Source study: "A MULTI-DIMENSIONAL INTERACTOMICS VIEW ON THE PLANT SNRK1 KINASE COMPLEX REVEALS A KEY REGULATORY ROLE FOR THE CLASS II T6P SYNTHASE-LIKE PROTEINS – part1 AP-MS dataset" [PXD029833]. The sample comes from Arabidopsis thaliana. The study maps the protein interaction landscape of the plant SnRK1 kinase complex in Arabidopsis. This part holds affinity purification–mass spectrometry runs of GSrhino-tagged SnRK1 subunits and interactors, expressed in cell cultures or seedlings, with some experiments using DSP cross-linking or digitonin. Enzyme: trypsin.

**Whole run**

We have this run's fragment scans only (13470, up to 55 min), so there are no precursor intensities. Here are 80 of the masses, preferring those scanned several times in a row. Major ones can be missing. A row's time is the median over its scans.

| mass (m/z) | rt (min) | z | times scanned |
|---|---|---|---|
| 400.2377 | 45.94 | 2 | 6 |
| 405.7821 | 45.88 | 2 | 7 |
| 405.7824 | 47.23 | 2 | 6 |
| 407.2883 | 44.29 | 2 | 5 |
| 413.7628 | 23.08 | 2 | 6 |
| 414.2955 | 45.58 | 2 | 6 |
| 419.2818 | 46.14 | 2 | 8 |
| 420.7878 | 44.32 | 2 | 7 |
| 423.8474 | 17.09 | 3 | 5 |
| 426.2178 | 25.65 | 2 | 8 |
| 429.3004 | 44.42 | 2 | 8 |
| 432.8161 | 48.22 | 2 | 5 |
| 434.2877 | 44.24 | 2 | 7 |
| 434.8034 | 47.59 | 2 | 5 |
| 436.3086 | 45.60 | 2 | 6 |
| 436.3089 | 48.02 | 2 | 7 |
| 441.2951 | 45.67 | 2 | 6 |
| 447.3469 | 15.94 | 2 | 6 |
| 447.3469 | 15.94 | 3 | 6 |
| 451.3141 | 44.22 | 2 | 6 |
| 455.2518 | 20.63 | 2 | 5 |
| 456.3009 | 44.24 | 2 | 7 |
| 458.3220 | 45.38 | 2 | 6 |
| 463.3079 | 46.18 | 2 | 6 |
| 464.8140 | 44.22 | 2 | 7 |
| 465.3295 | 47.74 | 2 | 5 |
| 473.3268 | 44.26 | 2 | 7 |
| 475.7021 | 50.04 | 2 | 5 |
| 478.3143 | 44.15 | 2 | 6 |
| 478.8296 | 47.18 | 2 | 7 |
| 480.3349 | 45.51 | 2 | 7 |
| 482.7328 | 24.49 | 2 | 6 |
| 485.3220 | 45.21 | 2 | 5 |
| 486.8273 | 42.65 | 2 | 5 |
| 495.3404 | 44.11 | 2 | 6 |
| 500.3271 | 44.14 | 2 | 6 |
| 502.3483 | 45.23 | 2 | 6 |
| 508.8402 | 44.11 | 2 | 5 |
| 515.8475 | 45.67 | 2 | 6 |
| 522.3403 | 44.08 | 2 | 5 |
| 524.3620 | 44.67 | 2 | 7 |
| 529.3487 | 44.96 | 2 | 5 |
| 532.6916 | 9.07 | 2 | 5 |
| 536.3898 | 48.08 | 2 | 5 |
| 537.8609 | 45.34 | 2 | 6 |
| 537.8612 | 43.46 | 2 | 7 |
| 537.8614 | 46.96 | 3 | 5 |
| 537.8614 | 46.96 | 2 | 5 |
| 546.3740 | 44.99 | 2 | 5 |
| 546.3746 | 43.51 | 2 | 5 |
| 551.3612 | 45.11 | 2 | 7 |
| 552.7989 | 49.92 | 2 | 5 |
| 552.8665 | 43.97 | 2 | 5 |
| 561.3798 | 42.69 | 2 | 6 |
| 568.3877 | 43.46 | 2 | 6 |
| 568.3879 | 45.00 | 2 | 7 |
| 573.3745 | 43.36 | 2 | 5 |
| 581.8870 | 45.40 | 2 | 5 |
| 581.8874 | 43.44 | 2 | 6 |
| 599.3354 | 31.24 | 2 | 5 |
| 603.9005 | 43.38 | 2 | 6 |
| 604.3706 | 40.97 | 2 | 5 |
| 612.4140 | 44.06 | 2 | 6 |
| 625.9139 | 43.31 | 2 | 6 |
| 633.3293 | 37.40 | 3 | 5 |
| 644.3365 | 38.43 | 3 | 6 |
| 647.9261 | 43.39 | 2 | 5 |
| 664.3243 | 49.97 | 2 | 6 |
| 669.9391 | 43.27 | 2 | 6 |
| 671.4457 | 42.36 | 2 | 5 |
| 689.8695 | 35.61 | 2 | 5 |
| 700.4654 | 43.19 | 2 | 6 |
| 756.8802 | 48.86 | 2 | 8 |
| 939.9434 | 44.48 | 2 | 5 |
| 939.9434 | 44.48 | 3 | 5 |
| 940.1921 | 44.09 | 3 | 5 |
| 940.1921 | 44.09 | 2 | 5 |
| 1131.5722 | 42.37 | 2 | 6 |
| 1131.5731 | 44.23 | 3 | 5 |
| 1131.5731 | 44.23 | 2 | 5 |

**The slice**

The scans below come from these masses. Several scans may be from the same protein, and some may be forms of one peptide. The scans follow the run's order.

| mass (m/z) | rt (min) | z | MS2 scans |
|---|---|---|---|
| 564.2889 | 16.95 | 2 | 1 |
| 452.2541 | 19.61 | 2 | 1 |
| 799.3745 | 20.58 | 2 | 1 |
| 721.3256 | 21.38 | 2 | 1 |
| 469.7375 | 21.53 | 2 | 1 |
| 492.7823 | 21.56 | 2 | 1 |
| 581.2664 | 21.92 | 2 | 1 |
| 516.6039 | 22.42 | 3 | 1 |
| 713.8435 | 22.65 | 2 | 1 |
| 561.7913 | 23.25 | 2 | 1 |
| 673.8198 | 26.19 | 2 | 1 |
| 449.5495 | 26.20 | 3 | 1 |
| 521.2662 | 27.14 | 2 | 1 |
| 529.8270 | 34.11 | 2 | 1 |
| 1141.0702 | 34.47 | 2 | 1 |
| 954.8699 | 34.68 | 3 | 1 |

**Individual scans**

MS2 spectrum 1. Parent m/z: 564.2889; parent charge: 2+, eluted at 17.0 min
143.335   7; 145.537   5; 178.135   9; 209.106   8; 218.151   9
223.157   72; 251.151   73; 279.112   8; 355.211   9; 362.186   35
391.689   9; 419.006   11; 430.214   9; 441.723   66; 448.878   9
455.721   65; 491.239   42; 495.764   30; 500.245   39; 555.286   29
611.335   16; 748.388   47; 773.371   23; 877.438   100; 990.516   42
Putative peptide: HLEHQQHAK
Confidence: firm
From: AT4g30010/F6G3_40 (At4g30010, Q9SZV4)
Annotated peaks: 209.11 is internal HA, 218.15 is y2, 223.16 is a2, 251.15 is b2, 355.21 is y3, 362.19 is b3-H2O, 430.21 is y7-H2O²⁺, 455.72 is b7²⁺, 491.24 is b8²⁺, 495.76 is y8²⁺, 555.29 is precursor-H2O²⁺, 611.34 is y5, 748.39 is y6, 773.37 is b6, 877.44 is y7, 990.52 is y8

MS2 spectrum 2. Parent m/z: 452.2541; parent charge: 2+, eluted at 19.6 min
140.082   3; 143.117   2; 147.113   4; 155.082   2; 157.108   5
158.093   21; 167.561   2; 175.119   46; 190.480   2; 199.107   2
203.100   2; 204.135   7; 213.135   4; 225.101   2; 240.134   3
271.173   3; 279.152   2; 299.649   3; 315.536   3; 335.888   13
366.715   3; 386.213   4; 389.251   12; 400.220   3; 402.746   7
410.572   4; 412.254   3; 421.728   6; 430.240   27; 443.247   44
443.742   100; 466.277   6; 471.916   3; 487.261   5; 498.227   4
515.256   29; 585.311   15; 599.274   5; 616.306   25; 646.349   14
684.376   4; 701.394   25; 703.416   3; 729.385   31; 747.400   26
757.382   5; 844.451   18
Putative peptide: RTQETLR
Confidence: firm
From: Dynamin-related protein 3B (DRP3B, Q8LFT2)
Annotated peaks: 157.11 is y1-H2O, 158.09 is y1-NH3, 175.12 is y1, 271.17 is y2-NH3, 299.65 is b5-H2O²⁺, 386.21 is b3, 389.25 is y3, 443.25 is precursor-H2O²⁺, 443.74 is precursor-NH3²⁺, 487.26 is a4, 498.23 is b4-NH3, 515.26 is b4, 599.27 is b5-NH3, 616.31 is b5, 646.35 is y5, 701.39 is a6, 729.39 is b6, 747.40 is y6

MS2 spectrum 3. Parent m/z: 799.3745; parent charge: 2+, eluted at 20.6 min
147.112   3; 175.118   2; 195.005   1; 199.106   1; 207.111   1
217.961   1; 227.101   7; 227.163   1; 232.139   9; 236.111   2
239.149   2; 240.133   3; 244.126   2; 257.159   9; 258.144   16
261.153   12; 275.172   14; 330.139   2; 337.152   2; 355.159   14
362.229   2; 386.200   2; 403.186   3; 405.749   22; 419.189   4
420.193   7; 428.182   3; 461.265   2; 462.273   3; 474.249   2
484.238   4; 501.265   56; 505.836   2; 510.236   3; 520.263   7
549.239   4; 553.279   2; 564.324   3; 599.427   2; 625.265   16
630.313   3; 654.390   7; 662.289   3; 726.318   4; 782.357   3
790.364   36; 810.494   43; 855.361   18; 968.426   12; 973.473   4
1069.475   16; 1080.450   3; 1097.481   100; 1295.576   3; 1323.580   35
Putative peptide: RSHEDTEIEPEQK
Confidence: firm
From: hypothetical protein (AT9943_LOCUS19557, A0A7G2FF39)
Annotated peaks: 147.11 is y1, 199.11 is internal EP-CO, 227.10 is internal EP, 257.16 is y2-H2O, 258.14 is y2-NH3, 275.17 is y2, 337.15 is internal PEQ-H2O, 355.16 is internal PEQ, 386.20 is y3-H2O, 428.18 is b7²⁺, 484.24 is y4-NH3, 501.27 is y4, 510.24 is b4, 549.24 is b9²⁺, 625.27 is b5, 630.31 is y5, 662.29 is b11²⁺, 726.32 is b6, 790.36 is precursor-H2O²⁺, 855.36 is b7, 968.43 is b8, 973.47 is y8, 1080.45 is b9-NH3, 1097.48 is b9, 1295.58 is a11, 1323.58 is b11

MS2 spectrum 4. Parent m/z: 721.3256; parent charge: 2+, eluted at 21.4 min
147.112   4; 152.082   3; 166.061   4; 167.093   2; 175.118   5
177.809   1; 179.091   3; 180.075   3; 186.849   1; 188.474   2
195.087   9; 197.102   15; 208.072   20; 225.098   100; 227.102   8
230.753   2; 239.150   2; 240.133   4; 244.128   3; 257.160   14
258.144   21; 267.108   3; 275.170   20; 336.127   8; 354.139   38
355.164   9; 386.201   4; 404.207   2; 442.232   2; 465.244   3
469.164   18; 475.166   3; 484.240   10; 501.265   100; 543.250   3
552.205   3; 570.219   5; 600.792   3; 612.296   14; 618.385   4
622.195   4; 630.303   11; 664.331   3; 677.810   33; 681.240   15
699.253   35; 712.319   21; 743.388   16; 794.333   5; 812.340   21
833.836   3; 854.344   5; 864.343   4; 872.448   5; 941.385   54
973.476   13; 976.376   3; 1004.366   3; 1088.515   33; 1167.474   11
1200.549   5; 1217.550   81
Against scan 3, this peptide measures about 156.10 Da lighter. The peaks in common include scan 3's y1, y2, y4, y5 and y8. Shifted by that mass: scan 3's b4 to 354.14 (b3 here), b5 to 469.16 (b4 here), b6 to 570.22 (b5 here), b7 to 699.25 (b6 here), b8 to 812.34 (b7 here).
Putative peptide: SHEDTEIEPEQK
Confidence: firm
From: hypothetical protein (AT9943_LOCUS19557, A0A7G2FF39)
Annotated peaks: 147.11 is y1, 197.10 is a2, 225.10 is b2, 227.10 is internal EP, 257.16 is y2-H2O, 258.14 is y2-NH3, 267.11 is internal HE, 275.17 is y2, 336.13 is b3-H2O, 354.14 is b3, 386.20 is y3-H2O, 404.21 is y3, 469.16 is b4, 475.17 is internal EDTE, 484.24 is y4-NH3, 501.27 is y4, 552.21 is b5-H2O, 570.22 is b5, 612.30 is y5-H2O, 630.30 is y5, 677.81 is y11²⁺, 681.24 is b6-H2O, 699.25 is b6, 712.32 is precursor-H2O²⁺, 743.39 is y6, 794.33 is b7-H2O, 812.34 is b7, 872.45 is y7, 941.39 is b8, 973.48 is y8, 1088.52 is y9, 1167.47 is b10, 1217.55 is y10

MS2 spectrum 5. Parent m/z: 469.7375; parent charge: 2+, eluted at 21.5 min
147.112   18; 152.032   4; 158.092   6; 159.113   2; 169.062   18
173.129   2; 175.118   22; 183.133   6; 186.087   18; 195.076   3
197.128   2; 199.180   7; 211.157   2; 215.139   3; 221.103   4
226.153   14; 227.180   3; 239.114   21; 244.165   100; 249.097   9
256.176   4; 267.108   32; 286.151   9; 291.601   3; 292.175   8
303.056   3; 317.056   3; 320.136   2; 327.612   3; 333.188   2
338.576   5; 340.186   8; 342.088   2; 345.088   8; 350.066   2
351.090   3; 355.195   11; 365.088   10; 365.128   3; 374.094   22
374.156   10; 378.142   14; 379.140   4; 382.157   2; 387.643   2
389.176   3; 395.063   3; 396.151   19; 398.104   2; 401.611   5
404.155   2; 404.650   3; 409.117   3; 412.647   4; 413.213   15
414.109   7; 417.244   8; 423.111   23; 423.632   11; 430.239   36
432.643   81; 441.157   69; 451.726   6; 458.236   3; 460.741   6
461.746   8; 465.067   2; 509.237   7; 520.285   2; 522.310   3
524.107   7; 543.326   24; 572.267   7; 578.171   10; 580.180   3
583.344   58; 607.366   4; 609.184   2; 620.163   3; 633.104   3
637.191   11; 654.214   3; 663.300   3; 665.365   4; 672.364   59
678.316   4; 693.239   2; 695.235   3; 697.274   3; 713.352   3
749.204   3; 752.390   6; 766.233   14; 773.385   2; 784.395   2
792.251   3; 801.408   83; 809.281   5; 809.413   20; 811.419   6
Putative peptide: HEELPGTR
Confidence: firm
From: Dynamin-related protein 3B (DRP3B, Q8LFT2)
Annotated peaks: 158.09 is y1-NH3, 175.12 is y1, 239.11 is a2, 249.10 is b2-H2O, 267.11 is b2, 333.19 is y3, 340.19 is internal ELP, 378.14 is b3-H2O, 396.15 is b3, 413.21 is y4-NH3, 430.24 is y4, 509.24 is b4, 543.33 is y5, 663.30 is b6, 672.36 is y6, 801.41 is y7

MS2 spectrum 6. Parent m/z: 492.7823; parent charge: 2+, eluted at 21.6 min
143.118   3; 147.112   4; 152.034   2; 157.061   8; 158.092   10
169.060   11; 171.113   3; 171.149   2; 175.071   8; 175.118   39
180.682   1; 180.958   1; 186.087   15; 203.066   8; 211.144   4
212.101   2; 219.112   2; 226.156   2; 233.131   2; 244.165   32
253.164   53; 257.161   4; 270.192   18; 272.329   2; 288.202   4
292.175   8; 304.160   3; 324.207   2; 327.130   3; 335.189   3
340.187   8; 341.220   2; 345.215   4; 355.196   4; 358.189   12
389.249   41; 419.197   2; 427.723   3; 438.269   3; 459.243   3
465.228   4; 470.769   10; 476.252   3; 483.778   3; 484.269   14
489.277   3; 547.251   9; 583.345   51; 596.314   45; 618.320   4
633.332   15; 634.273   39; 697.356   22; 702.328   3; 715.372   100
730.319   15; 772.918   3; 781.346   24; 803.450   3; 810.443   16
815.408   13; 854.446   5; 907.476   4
Putative peptide: IRPNDTIR
Confidence: firm
From: Zinc finger CCCH domain-containing protein 25 (At2g29580, Q9ZW36)
Annotated peaks: 158.09 is y1-NH3, 175.12 is y1, 212.10 is internal PN, 253.16 is b2-NH3, 270.19 is b2, 288.20 is y2, 327.13 is internal PND, 358.19 is y6²⁺, 389.25 is y3, 427.72 is y7-NH3²⁺, 483.78 is precursor-H2O²⁺, 484.27 is precursor-NH3²⁺, 596.31 is b5, 618.32 is y5, 697.36 is b6, 715.37 is y6, 810.44 is b7, 854.45 is y7-NH3

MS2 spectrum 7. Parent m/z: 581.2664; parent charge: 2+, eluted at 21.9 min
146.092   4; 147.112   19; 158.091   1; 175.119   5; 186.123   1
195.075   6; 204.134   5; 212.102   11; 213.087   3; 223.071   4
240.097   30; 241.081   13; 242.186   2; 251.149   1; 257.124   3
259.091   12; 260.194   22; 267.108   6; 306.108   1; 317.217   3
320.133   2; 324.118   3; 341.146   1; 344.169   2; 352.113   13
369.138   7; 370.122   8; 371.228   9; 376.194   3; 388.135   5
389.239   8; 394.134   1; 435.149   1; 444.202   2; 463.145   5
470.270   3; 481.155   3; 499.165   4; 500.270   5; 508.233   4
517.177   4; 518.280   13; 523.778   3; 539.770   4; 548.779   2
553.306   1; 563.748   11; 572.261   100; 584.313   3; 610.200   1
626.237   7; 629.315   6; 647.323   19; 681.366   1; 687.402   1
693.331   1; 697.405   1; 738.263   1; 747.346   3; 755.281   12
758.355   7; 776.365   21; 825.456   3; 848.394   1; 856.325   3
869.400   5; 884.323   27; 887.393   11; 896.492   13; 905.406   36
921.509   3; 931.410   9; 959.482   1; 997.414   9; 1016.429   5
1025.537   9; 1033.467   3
Putative peptide: QQEEEEELK
Confidence: firm
From: U1-type domain-containing protein (At3g05760, A0A384LKV1)
Annotated peaks: 147.11 is y1, 240.10 is b2-NH3, 241.08 is internal EE-H2O, 242.19 is y2-H2O, 257.12 is b2, 259.09 is internal EE, 260.19 is y2, 369.14 is b3-NH3, 370.12 is internal EEE-H2O, 371.23 is y3-H2O, 388.14 is internal EEE, 389.24 is y3, 444.20 is y7-H2O²⁺, 500.27 is y4-H2O, 508.23 is y8-H2O²⁺, 517.18 is internal EEEE, 518.28 is y4, 572.26 is precursor-H2O²⁺, 626.24 is b5-H2O, 629.32 is y5-H2O, 647.32 is y5, 755.28 is b6-H2O, 758.36 is y6-H2O, 776.37 is y6, 884.32 is b7-H2O, 887.39 is y7-H2O, 905.41 is y7, 997.41 is b8-H2O, 1016.43 is y8-NH3, 1033.47 is y8

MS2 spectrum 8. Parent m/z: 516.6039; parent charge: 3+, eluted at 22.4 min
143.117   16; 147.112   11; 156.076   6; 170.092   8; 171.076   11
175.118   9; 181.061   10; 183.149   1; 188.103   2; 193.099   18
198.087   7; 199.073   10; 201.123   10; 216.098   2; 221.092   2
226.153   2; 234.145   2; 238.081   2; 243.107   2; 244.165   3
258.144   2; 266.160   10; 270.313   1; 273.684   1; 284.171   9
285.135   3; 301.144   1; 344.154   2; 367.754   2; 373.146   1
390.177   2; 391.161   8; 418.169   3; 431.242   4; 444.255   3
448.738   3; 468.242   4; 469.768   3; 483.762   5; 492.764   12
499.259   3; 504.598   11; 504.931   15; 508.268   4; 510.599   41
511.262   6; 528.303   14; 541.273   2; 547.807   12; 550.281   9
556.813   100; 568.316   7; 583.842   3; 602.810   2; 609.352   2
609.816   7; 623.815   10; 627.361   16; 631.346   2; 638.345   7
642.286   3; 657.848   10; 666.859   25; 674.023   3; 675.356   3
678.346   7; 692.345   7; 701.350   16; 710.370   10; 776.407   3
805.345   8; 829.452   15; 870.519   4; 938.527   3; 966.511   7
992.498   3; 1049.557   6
Putative peptide: QSGYGGQTK(me)PVFHK
Confidence: good
From: Large ribosomal subunit protein eL42z/eL42y (RPL36AA, O23290)
Annotated peaks: 147.11 is y1, 188.10 is a2, 193.10 is internal GY-CO, 198.09 is b2-H2O, 199.07 is b2-NH3, 216.10 is b2, 221.09 is internal GY, 226.15 is internal TK(me)-H2O, 243.11 is internal GGQ, 244.17 is internal TK(me), 266.16 is y2-H2O, 284.17 is y2, 285.14 is internal FH, 344.15 is internal GGQT, 418.17 is b4-H2O, 431.24 is y3, 510.60 is precursor-H2O³⁺, 528.30 is y9²⁺, 547.81 is y10-H2O²⁺, 550.28 is b11-H2O²⁺, 556.81 is y10²⁺, 623.82 is b12-H2O²⁺, 627.36 is y5, 638.35 is y11²⁺, 657.85 is y12-H2O²⁺, 666.86 is y12²⁺, 692.35 is b13-H2O²⁺, 701.35 is b13²⁺, 710.37 is y13²⁺, 870.52 is y7

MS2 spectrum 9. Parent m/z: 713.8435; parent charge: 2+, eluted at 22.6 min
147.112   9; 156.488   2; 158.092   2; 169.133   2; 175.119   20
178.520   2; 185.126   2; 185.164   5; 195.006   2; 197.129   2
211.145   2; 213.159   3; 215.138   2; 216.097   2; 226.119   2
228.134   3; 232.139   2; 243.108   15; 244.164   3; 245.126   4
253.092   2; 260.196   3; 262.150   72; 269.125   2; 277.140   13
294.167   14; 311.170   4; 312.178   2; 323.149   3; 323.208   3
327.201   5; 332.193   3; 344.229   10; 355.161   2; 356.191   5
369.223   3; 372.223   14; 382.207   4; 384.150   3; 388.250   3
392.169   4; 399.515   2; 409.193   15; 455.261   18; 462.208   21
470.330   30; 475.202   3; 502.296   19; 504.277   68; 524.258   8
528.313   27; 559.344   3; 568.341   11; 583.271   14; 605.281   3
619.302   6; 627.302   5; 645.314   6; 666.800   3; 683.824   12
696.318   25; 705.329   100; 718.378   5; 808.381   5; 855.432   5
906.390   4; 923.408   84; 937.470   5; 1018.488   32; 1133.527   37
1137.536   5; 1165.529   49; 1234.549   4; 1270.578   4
Putative peptide: HRDYHVDLESR
Confidence: firm
From: U1-type domain-containing protein (At3g05760, A0A384LKV1)
Annotated peaks: 158.09 is y1-NH3, 175.12 is y1, 245.13 is y2-NH3, 262.15 is y2, 277.14 is b2-NH3, 294.17 is b2, 355.16 is b5²⁺, 392.17 is b3-NH3, 409.19 is b3, 462.21 is b7²⁺, 504.28 is y4, 583.27 is b9²⁺, 619.30 is y5, 645.31 is y10²⁺, 705.33 is precursor-NH3²⁺, 718.38 is y6, 808.38 is b6, 855.43 is y7, 906.39 is b7-NH3, 923.41 is b7, 1018.49 is y8, 1133.53 is y9, 1137.54 is a9, 1165.53 is b9, 1234.55 is b10-H2O

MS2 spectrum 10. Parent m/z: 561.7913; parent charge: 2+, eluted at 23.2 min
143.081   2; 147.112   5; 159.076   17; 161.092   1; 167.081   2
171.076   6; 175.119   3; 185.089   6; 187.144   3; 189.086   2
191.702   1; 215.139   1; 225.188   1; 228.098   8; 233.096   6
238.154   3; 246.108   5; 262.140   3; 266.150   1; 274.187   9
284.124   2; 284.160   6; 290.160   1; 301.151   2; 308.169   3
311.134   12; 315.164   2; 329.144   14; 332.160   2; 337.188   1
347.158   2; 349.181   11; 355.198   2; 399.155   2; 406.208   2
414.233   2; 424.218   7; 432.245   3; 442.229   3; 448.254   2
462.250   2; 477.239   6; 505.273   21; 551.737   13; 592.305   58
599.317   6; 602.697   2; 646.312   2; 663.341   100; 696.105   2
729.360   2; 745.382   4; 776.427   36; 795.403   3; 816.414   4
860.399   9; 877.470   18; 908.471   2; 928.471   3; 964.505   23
Putative peptide: not identified

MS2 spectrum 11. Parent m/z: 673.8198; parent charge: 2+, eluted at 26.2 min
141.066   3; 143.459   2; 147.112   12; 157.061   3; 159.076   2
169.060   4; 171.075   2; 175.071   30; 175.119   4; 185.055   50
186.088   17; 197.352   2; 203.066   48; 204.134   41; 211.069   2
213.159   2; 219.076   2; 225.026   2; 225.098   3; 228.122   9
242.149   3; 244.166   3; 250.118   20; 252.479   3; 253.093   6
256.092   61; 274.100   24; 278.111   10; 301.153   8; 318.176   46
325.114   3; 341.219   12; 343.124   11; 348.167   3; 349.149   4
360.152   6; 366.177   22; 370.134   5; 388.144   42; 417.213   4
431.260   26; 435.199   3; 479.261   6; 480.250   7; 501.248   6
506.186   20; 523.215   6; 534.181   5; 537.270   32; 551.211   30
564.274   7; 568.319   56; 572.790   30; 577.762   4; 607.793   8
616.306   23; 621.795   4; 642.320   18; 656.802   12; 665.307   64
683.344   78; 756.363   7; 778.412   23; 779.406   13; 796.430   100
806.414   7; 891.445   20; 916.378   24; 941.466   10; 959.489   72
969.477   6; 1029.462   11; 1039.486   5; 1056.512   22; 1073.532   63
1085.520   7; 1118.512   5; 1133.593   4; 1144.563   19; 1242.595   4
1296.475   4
Putative peptide: DSANYLDHINGK
Confidence: firm
From: U1-type domain-containing protein (At3g05760, A0A384LKV1)
Annotated peaks: 141.07 is internal SA-H2O, 147.11 is y1, 159.08 is internal SA, 175.07 is a2, 185.06 is b2-H2O, 186.09 is internal AN, 203.07 is b2, 204.13 is y2, 225.10 is internal DH-CO, 250.12 is internal NY-CO, 253.09 is internal DH, 256.09 is b3-H2O, 274.10 is b3, 278.11 is internal NY, 301.15 is y3-NH3, 318.18 is y3, 349.15 is internal ANY, 360.15 is a4, 366.18 is internal LDH, 370.13 is b4-H2O, 388.14 is b4, 431.26 is y4, 479.26 is internal LDHI, 480.25 is y8²⁺, 523.22 is a5, 534.18 is b5-NH3, 537.27 is y9²⁺, 551.21 is b5, 564.27 is y10-NH3²⁺, 568.32 is y5, 572.79 is y10²⁺, 607.79 is y11-NH3²⁺, 616.31 is y11²⁺, 665.31 is precursor-NH3²⁺, 683.34 is y6, 778.41 is y7-H2O, 779.41 is y7-NH3, 796.43 is y7, 916.38 is b8, 959.49 is y8, 1029.46 is b9, 1056.51 is y9-NH3, 1073.53 is y9, 1144.56 is y10

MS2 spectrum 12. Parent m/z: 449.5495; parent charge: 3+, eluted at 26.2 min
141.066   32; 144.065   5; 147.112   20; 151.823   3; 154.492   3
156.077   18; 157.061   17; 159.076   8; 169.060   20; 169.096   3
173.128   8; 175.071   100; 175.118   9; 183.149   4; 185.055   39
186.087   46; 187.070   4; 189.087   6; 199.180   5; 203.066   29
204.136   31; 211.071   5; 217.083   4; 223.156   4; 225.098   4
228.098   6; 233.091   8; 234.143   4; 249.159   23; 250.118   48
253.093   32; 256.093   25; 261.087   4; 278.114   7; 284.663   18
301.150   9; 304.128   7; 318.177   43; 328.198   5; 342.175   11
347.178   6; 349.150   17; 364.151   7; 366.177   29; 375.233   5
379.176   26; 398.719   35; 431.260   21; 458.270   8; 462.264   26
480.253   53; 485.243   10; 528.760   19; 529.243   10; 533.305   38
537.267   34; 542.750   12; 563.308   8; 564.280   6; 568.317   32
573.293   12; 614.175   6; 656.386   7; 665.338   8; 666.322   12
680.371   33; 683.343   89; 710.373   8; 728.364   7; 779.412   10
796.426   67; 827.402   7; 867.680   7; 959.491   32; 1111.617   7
The same neutral mass as scan 11, in a different charge state and at about the same time. The peaks in common include scan 11's y3, y4, y5, y6, y7, y8, y8²⁺ and y9²⁺.
Putative peptide: DSANYLDHINGK
Confidence: firm
From: U1-type domain-containing protein (At3g05760, A0A384LKV1)
Annotated peaks: 141.07 is internal SA-H2O, 147.11 is y1, 159.08 is internal SA, 175.07 is a2, 185.06 is b2-H2O, 186.09 is internal AN, 203.07 is b2, 204.14 is y2, 225.10 is internal DH-CO, 250.12 is internal NY-CO, 253.09 is internal DH, 256.09 is b3-H2O, 278.11 is internal NY, 284.66 is y5²⁺, 301.15 is y3-NH3, 318.18 is y3, 342.18 is y6²⁺, 349.15 is internal ANY, 366.18 is internal LDH, 398.72 is y7²⁺, 431.26 is y4, 480.25 is y8²⁺, 528.76 is y9-NH3²⁺, 537.27 is y9²⁺, 564.28 is y10-NH3²⁺, 568.32 is y5, 665.34 is y6-H2O, 666.32 is y6-NH3, 683.34 is y6, 796.43 is y7, 959.49 is y8

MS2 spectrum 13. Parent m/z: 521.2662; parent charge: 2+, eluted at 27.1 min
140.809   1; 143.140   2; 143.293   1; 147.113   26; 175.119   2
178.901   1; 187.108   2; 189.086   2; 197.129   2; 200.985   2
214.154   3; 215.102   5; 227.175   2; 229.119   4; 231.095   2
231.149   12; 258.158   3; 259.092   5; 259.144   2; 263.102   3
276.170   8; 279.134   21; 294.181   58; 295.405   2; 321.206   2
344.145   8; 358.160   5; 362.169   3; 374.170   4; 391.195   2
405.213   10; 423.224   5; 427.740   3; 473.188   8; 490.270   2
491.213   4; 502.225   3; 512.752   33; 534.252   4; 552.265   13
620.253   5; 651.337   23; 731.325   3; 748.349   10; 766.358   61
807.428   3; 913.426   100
Putative peptide: KFDVEEFK
Confidence: firm
From: U1-type domain-containing protein (At3g05760, A0A384LKV1)
Annotated peaks: 147.11 is y1, 187.11 is internal DV-CO, 215.10 is internal DV, 229.12 is internal VE, 231.10 is internal EE-CO, 258.16 is b2-H2O, 259.09 is internal EE, 259.14 is b2-NH3, 263.10 is internal FD, 276.17 is b2, 294.18 is y2, 344.15 is internal DVE, 358.16 is internal VEE, 362.17 is internal FDV, 374.17 is b3-NH3, 391.20 is b3, 405.21 is y3-H2O, 423.22 is y3, 473.19 is internal DVEE, 490.27 is b4, 491.21 is internal FDVE, 512.75 is precursor-NH3²⁺, 534.25 is y4-H2O, 552.27 is y4, 651.34 is y5, 731.33 is b6-NH3, 748.35 is b6, 766.36 is y6, 913.43 is y7

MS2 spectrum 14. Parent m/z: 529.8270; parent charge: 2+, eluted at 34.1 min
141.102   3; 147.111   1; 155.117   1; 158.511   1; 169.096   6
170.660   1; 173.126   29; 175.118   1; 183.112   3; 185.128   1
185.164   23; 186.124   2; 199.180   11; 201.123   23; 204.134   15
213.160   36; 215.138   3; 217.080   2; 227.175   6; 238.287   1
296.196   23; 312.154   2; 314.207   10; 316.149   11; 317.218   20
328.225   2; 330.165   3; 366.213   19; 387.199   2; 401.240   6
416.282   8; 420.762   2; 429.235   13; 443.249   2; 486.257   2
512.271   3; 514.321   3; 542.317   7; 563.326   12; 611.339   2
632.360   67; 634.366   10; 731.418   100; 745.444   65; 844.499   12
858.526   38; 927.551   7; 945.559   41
Putative peptide: LSLLTDVLGK
Confidence: firm
From: Protein IWS1 homolog 1 (IWS1, F4ICK8)
Annotated peaks: 147.11 is y1, 173.13 is a2, 183.11 is b2-H2O, 185.16 is internal VL-CO, 186.12 is y2-H2O, 199.18 is internal LL-CO, 201.12 is b2, 204.13 is y2, 213.16 is internal VL, 215.14 is internal LT, 217.08 is internal TD, 227.18 is internal LL, 296.20 is b3-H2O, 312.15 is internal LTD-H2O, 314.21 is b3, 316.15 is internal TDV, 317.22 is y3, 328.23 is internal LLT, 330.17 is internal LTD, 416.28 is y4, 420.76 is y8-H2O²⁺, 429.24 is internal LTDV, 443.25 is internal LLTD, 632.36 is y6, 745.44 is y7, 858.53 is y8, 927.55 is y9-H2O, 945.56 is y9

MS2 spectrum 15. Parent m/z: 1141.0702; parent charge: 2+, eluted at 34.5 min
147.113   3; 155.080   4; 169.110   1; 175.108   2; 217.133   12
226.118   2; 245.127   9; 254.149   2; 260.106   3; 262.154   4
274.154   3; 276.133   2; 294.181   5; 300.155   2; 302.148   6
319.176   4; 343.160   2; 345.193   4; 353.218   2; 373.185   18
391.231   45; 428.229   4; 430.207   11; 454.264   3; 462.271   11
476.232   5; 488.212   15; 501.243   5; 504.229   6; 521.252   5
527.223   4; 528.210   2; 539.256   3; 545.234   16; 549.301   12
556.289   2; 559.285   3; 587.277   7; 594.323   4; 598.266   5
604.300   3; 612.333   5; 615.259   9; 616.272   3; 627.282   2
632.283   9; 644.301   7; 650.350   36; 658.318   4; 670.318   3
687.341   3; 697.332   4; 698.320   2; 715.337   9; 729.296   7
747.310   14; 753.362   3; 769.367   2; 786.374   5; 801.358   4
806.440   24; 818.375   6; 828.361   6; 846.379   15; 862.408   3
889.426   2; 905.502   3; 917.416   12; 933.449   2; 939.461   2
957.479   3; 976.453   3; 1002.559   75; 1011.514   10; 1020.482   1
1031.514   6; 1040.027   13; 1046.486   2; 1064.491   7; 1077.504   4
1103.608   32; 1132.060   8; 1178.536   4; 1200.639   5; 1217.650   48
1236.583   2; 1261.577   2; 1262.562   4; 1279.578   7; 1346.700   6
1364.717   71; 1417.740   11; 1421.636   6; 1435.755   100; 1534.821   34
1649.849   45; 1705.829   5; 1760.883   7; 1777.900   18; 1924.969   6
Putative peptide: MAGPFQDVAFNTPVGVTSAPFK
Confidence: firm
From: Peptidyl-prolyl cis-trans isomerase (At1g26550, A0A178WE75)
Annotated peaks: 147.11 is y1, 155.08 is internal GP, 217.13 is internal PF-CO, 226.12 is internal AGP, 245.13 is internal PF, 254.15 is internal PVG, 260.11 is b3, 276.13 is internal FQ, 294.18 is y2, 302.15 is internal GPF, 343.16 is internal QDV, 353.22 is internal PVGV, 373.19 is internal PFQ, 391.23 is y3, 430.21 is internal GPFQ, 454.26 is internal PVGVT, 462.27 is y4, 476.23 is a5, 488.21 is internal PFQD, 504.23 is b5, 549.30 is y5, 587.28 is internal PFQDV, 615.26 is b6-NH3, 632.28 is b6, 650.35 is y6, 658.32 is internal PFQDVA, 729.30 is b7-H2O, 747.31 is b7, 806.44 is y8, 846.38 is b8, 889.43 is a9, 905.50 is y9, 917.42 is b9, 1002.56 is y10, 1011.51 is y19²⁺, 1031.51 is y20-NH3²⁺, 1040.03 is y20²⁺, 1064.49 is b10, 1103.61 is y11, 1132.06 is precursor-H2O²⁺, 1178.54 is b11, 1217.65 is y12, 1279.58 is b12, 1346.70 is y13-H2O, 1364.72 is y13, 1417.74 is y14-H2O, 1435.76 is y14, 1534.82 is y15, 1649.85 is y16, 1760.88 is y17-NH3, 1777.90 is y17, 1924.97 is y18

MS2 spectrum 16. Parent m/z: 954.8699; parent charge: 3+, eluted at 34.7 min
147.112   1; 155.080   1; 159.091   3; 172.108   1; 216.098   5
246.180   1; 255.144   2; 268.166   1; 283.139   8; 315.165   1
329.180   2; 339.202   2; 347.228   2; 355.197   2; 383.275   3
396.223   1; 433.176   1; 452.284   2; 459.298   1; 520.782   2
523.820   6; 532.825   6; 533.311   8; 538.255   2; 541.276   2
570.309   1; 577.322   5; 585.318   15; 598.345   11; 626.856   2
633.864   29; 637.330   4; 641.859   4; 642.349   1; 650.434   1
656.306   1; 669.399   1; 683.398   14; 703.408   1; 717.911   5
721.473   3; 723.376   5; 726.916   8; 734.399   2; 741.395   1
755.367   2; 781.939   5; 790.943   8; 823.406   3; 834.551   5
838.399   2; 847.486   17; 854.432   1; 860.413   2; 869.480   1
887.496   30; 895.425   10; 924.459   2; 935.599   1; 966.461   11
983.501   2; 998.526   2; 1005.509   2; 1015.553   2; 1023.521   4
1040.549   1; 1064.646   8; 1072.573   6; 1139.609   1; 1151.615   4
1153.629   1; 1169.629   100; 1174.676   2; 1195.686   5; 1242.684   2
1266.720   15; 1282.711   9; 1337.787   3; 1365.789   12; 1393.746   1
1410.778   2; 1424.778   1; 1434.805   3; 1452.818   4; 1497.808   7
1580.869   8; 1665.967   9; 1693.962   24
Putative peptide: ILRPGLAITEMAVSQLPGQPSAVWTVK
Confidence: firm
From: Spliceosome-associated protein 130 A (SAP130A, P0DKL4)
Annotated peaks: 147.11 is y1, 155.08 is internal PG, 159.09 is imm W, 216.10 is internal SQ, 246.18 is y2, 268.17 is internal PGL, 283.14 is internal PGQ, 315.17 is internal VSQ, 329.18 is internal SQL, 339.20 is internal QLP, 347.23 is y3, 355.20 is internal PSAV, 383.28 is b3, 396.22 is internal QLPG, 433.18 is internal TEMA, 452.28 is internal PGLAI, 459.30 is b9-H2O²⁺, 523.82 is b10-H2O²⁺, 532.83 is b10²⁺, 533.31 is y4, 541.28 is internal PSAVW, 585.32 is y11²⁺, 598.35 is b11²⁺, 633.86 is b12²⁺, 641.86 is y12²⁺, 650.43 is b6, 683.40 is b13²⁺, 703.41 is y6, 717.91 is b14-H2O²⁺, 721.47 is b7, 726.92 is b14²⁺, 781.94 is b15-H2O²⁺, 790.94 is b15²⁺, 834.55 is b8, 847.49 is b16²⁺, 869.48 is y8-H2O, 887.50 is y8, 935.60 is b9, 998.53 is y9-NH3, 1015.55 is y9, 1064.65 is b10, 1072.57 is y10, 1151.62 is y11-H2O, 1169.63 is y11, 1195.69 is b11, 1266.72 is b12, 1282.71 is y12, 1337.79 is a13, 1365.79 is b13, 1393.75 is y13-NH3, 1410.78 is y13, 1434.81 is b14-H2O, 1452.82 is b14, 1497.81 is y14, 1580.87 is b15, 1665.97 is a16, 1693.96 is b16

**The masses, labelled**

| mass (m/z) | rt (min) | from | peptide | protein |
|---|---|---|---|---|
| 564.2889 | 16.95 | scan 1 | HLEHQQHAK | AT4g30010/F6G3_40 (Q9SZV4) |
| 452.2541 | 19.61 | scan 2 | RTQETLR | DRP3B |
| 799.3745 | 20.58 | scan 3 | RSHEDTEIEPEQK | hypothetical protein (A0A7G2FF39) |
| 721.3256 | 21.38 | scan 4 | SHEDTEIEPEQK | hypothetical protein (A0A7G2FF39) |
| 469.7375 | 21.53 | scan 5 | HEELPGTR | DRP3B |
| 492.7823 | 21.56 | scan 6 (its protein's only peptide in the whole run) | IRPNDTIR | At2g29580 (rests on one peptide) |
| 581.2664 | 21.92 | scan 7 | QQEEEEELK | U1-type domain-containing protein (A0A384LKV1) |
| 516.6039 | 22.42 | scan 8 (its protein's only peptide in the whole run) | QSGYGGQTK(me)PVFHK | RPL36AA (rests on one peptide) |
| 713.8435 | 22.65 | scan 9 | HRDYHVDLESR | U1-type domain-containing protein (A0A384LKV1) |
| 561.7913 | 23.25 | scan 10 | unassigned | - |
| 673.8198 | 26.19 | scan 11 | DSANYLDHINGK | U1-type domain-containing protein (A0A384LKV1) |
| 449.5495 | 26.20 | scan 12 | DSANYLDHINGK | U1-type domain-containing protein (A0A384LKV1) |
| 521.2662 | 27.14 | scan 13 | KFDVEEFK | U1-type domain-containing protein (A0A384LKV1) |
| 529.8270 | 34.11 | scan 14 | LSLLTDVLGK | IWS1 |
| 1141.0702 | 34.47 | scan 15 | MAGPFQDVAFNTPVGVTSAPFK | Peptidyl-prolyl cis-trans isomerase (A0A178WE75) |
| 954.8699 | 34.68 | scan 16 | ILRPGLAITEMAVSQLPGQPSAVWTVK | SAP130A |

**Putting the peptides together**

- Scans 2 and 5: 2 peptides of Dynamin-related protein 3B (DRP3B, Q8LFT2). These scans cover residues 722-728 and 759-766 of its 780 residues.
- Scans 3 and 4: 2 peptides of hypothetical protein (AT9943_LOCUS19557, A0A7G2FF39). These scans cover residues 39-51 of its 430 residues.
- Scans 7, 9, 11, 12 and 13: 4 peptides of U1-type domain-containing protein (At3g05760, A0A384LKV1). These scans cover residues 17-24, 54-64, 94-105 and 153-161 of its 202 residues.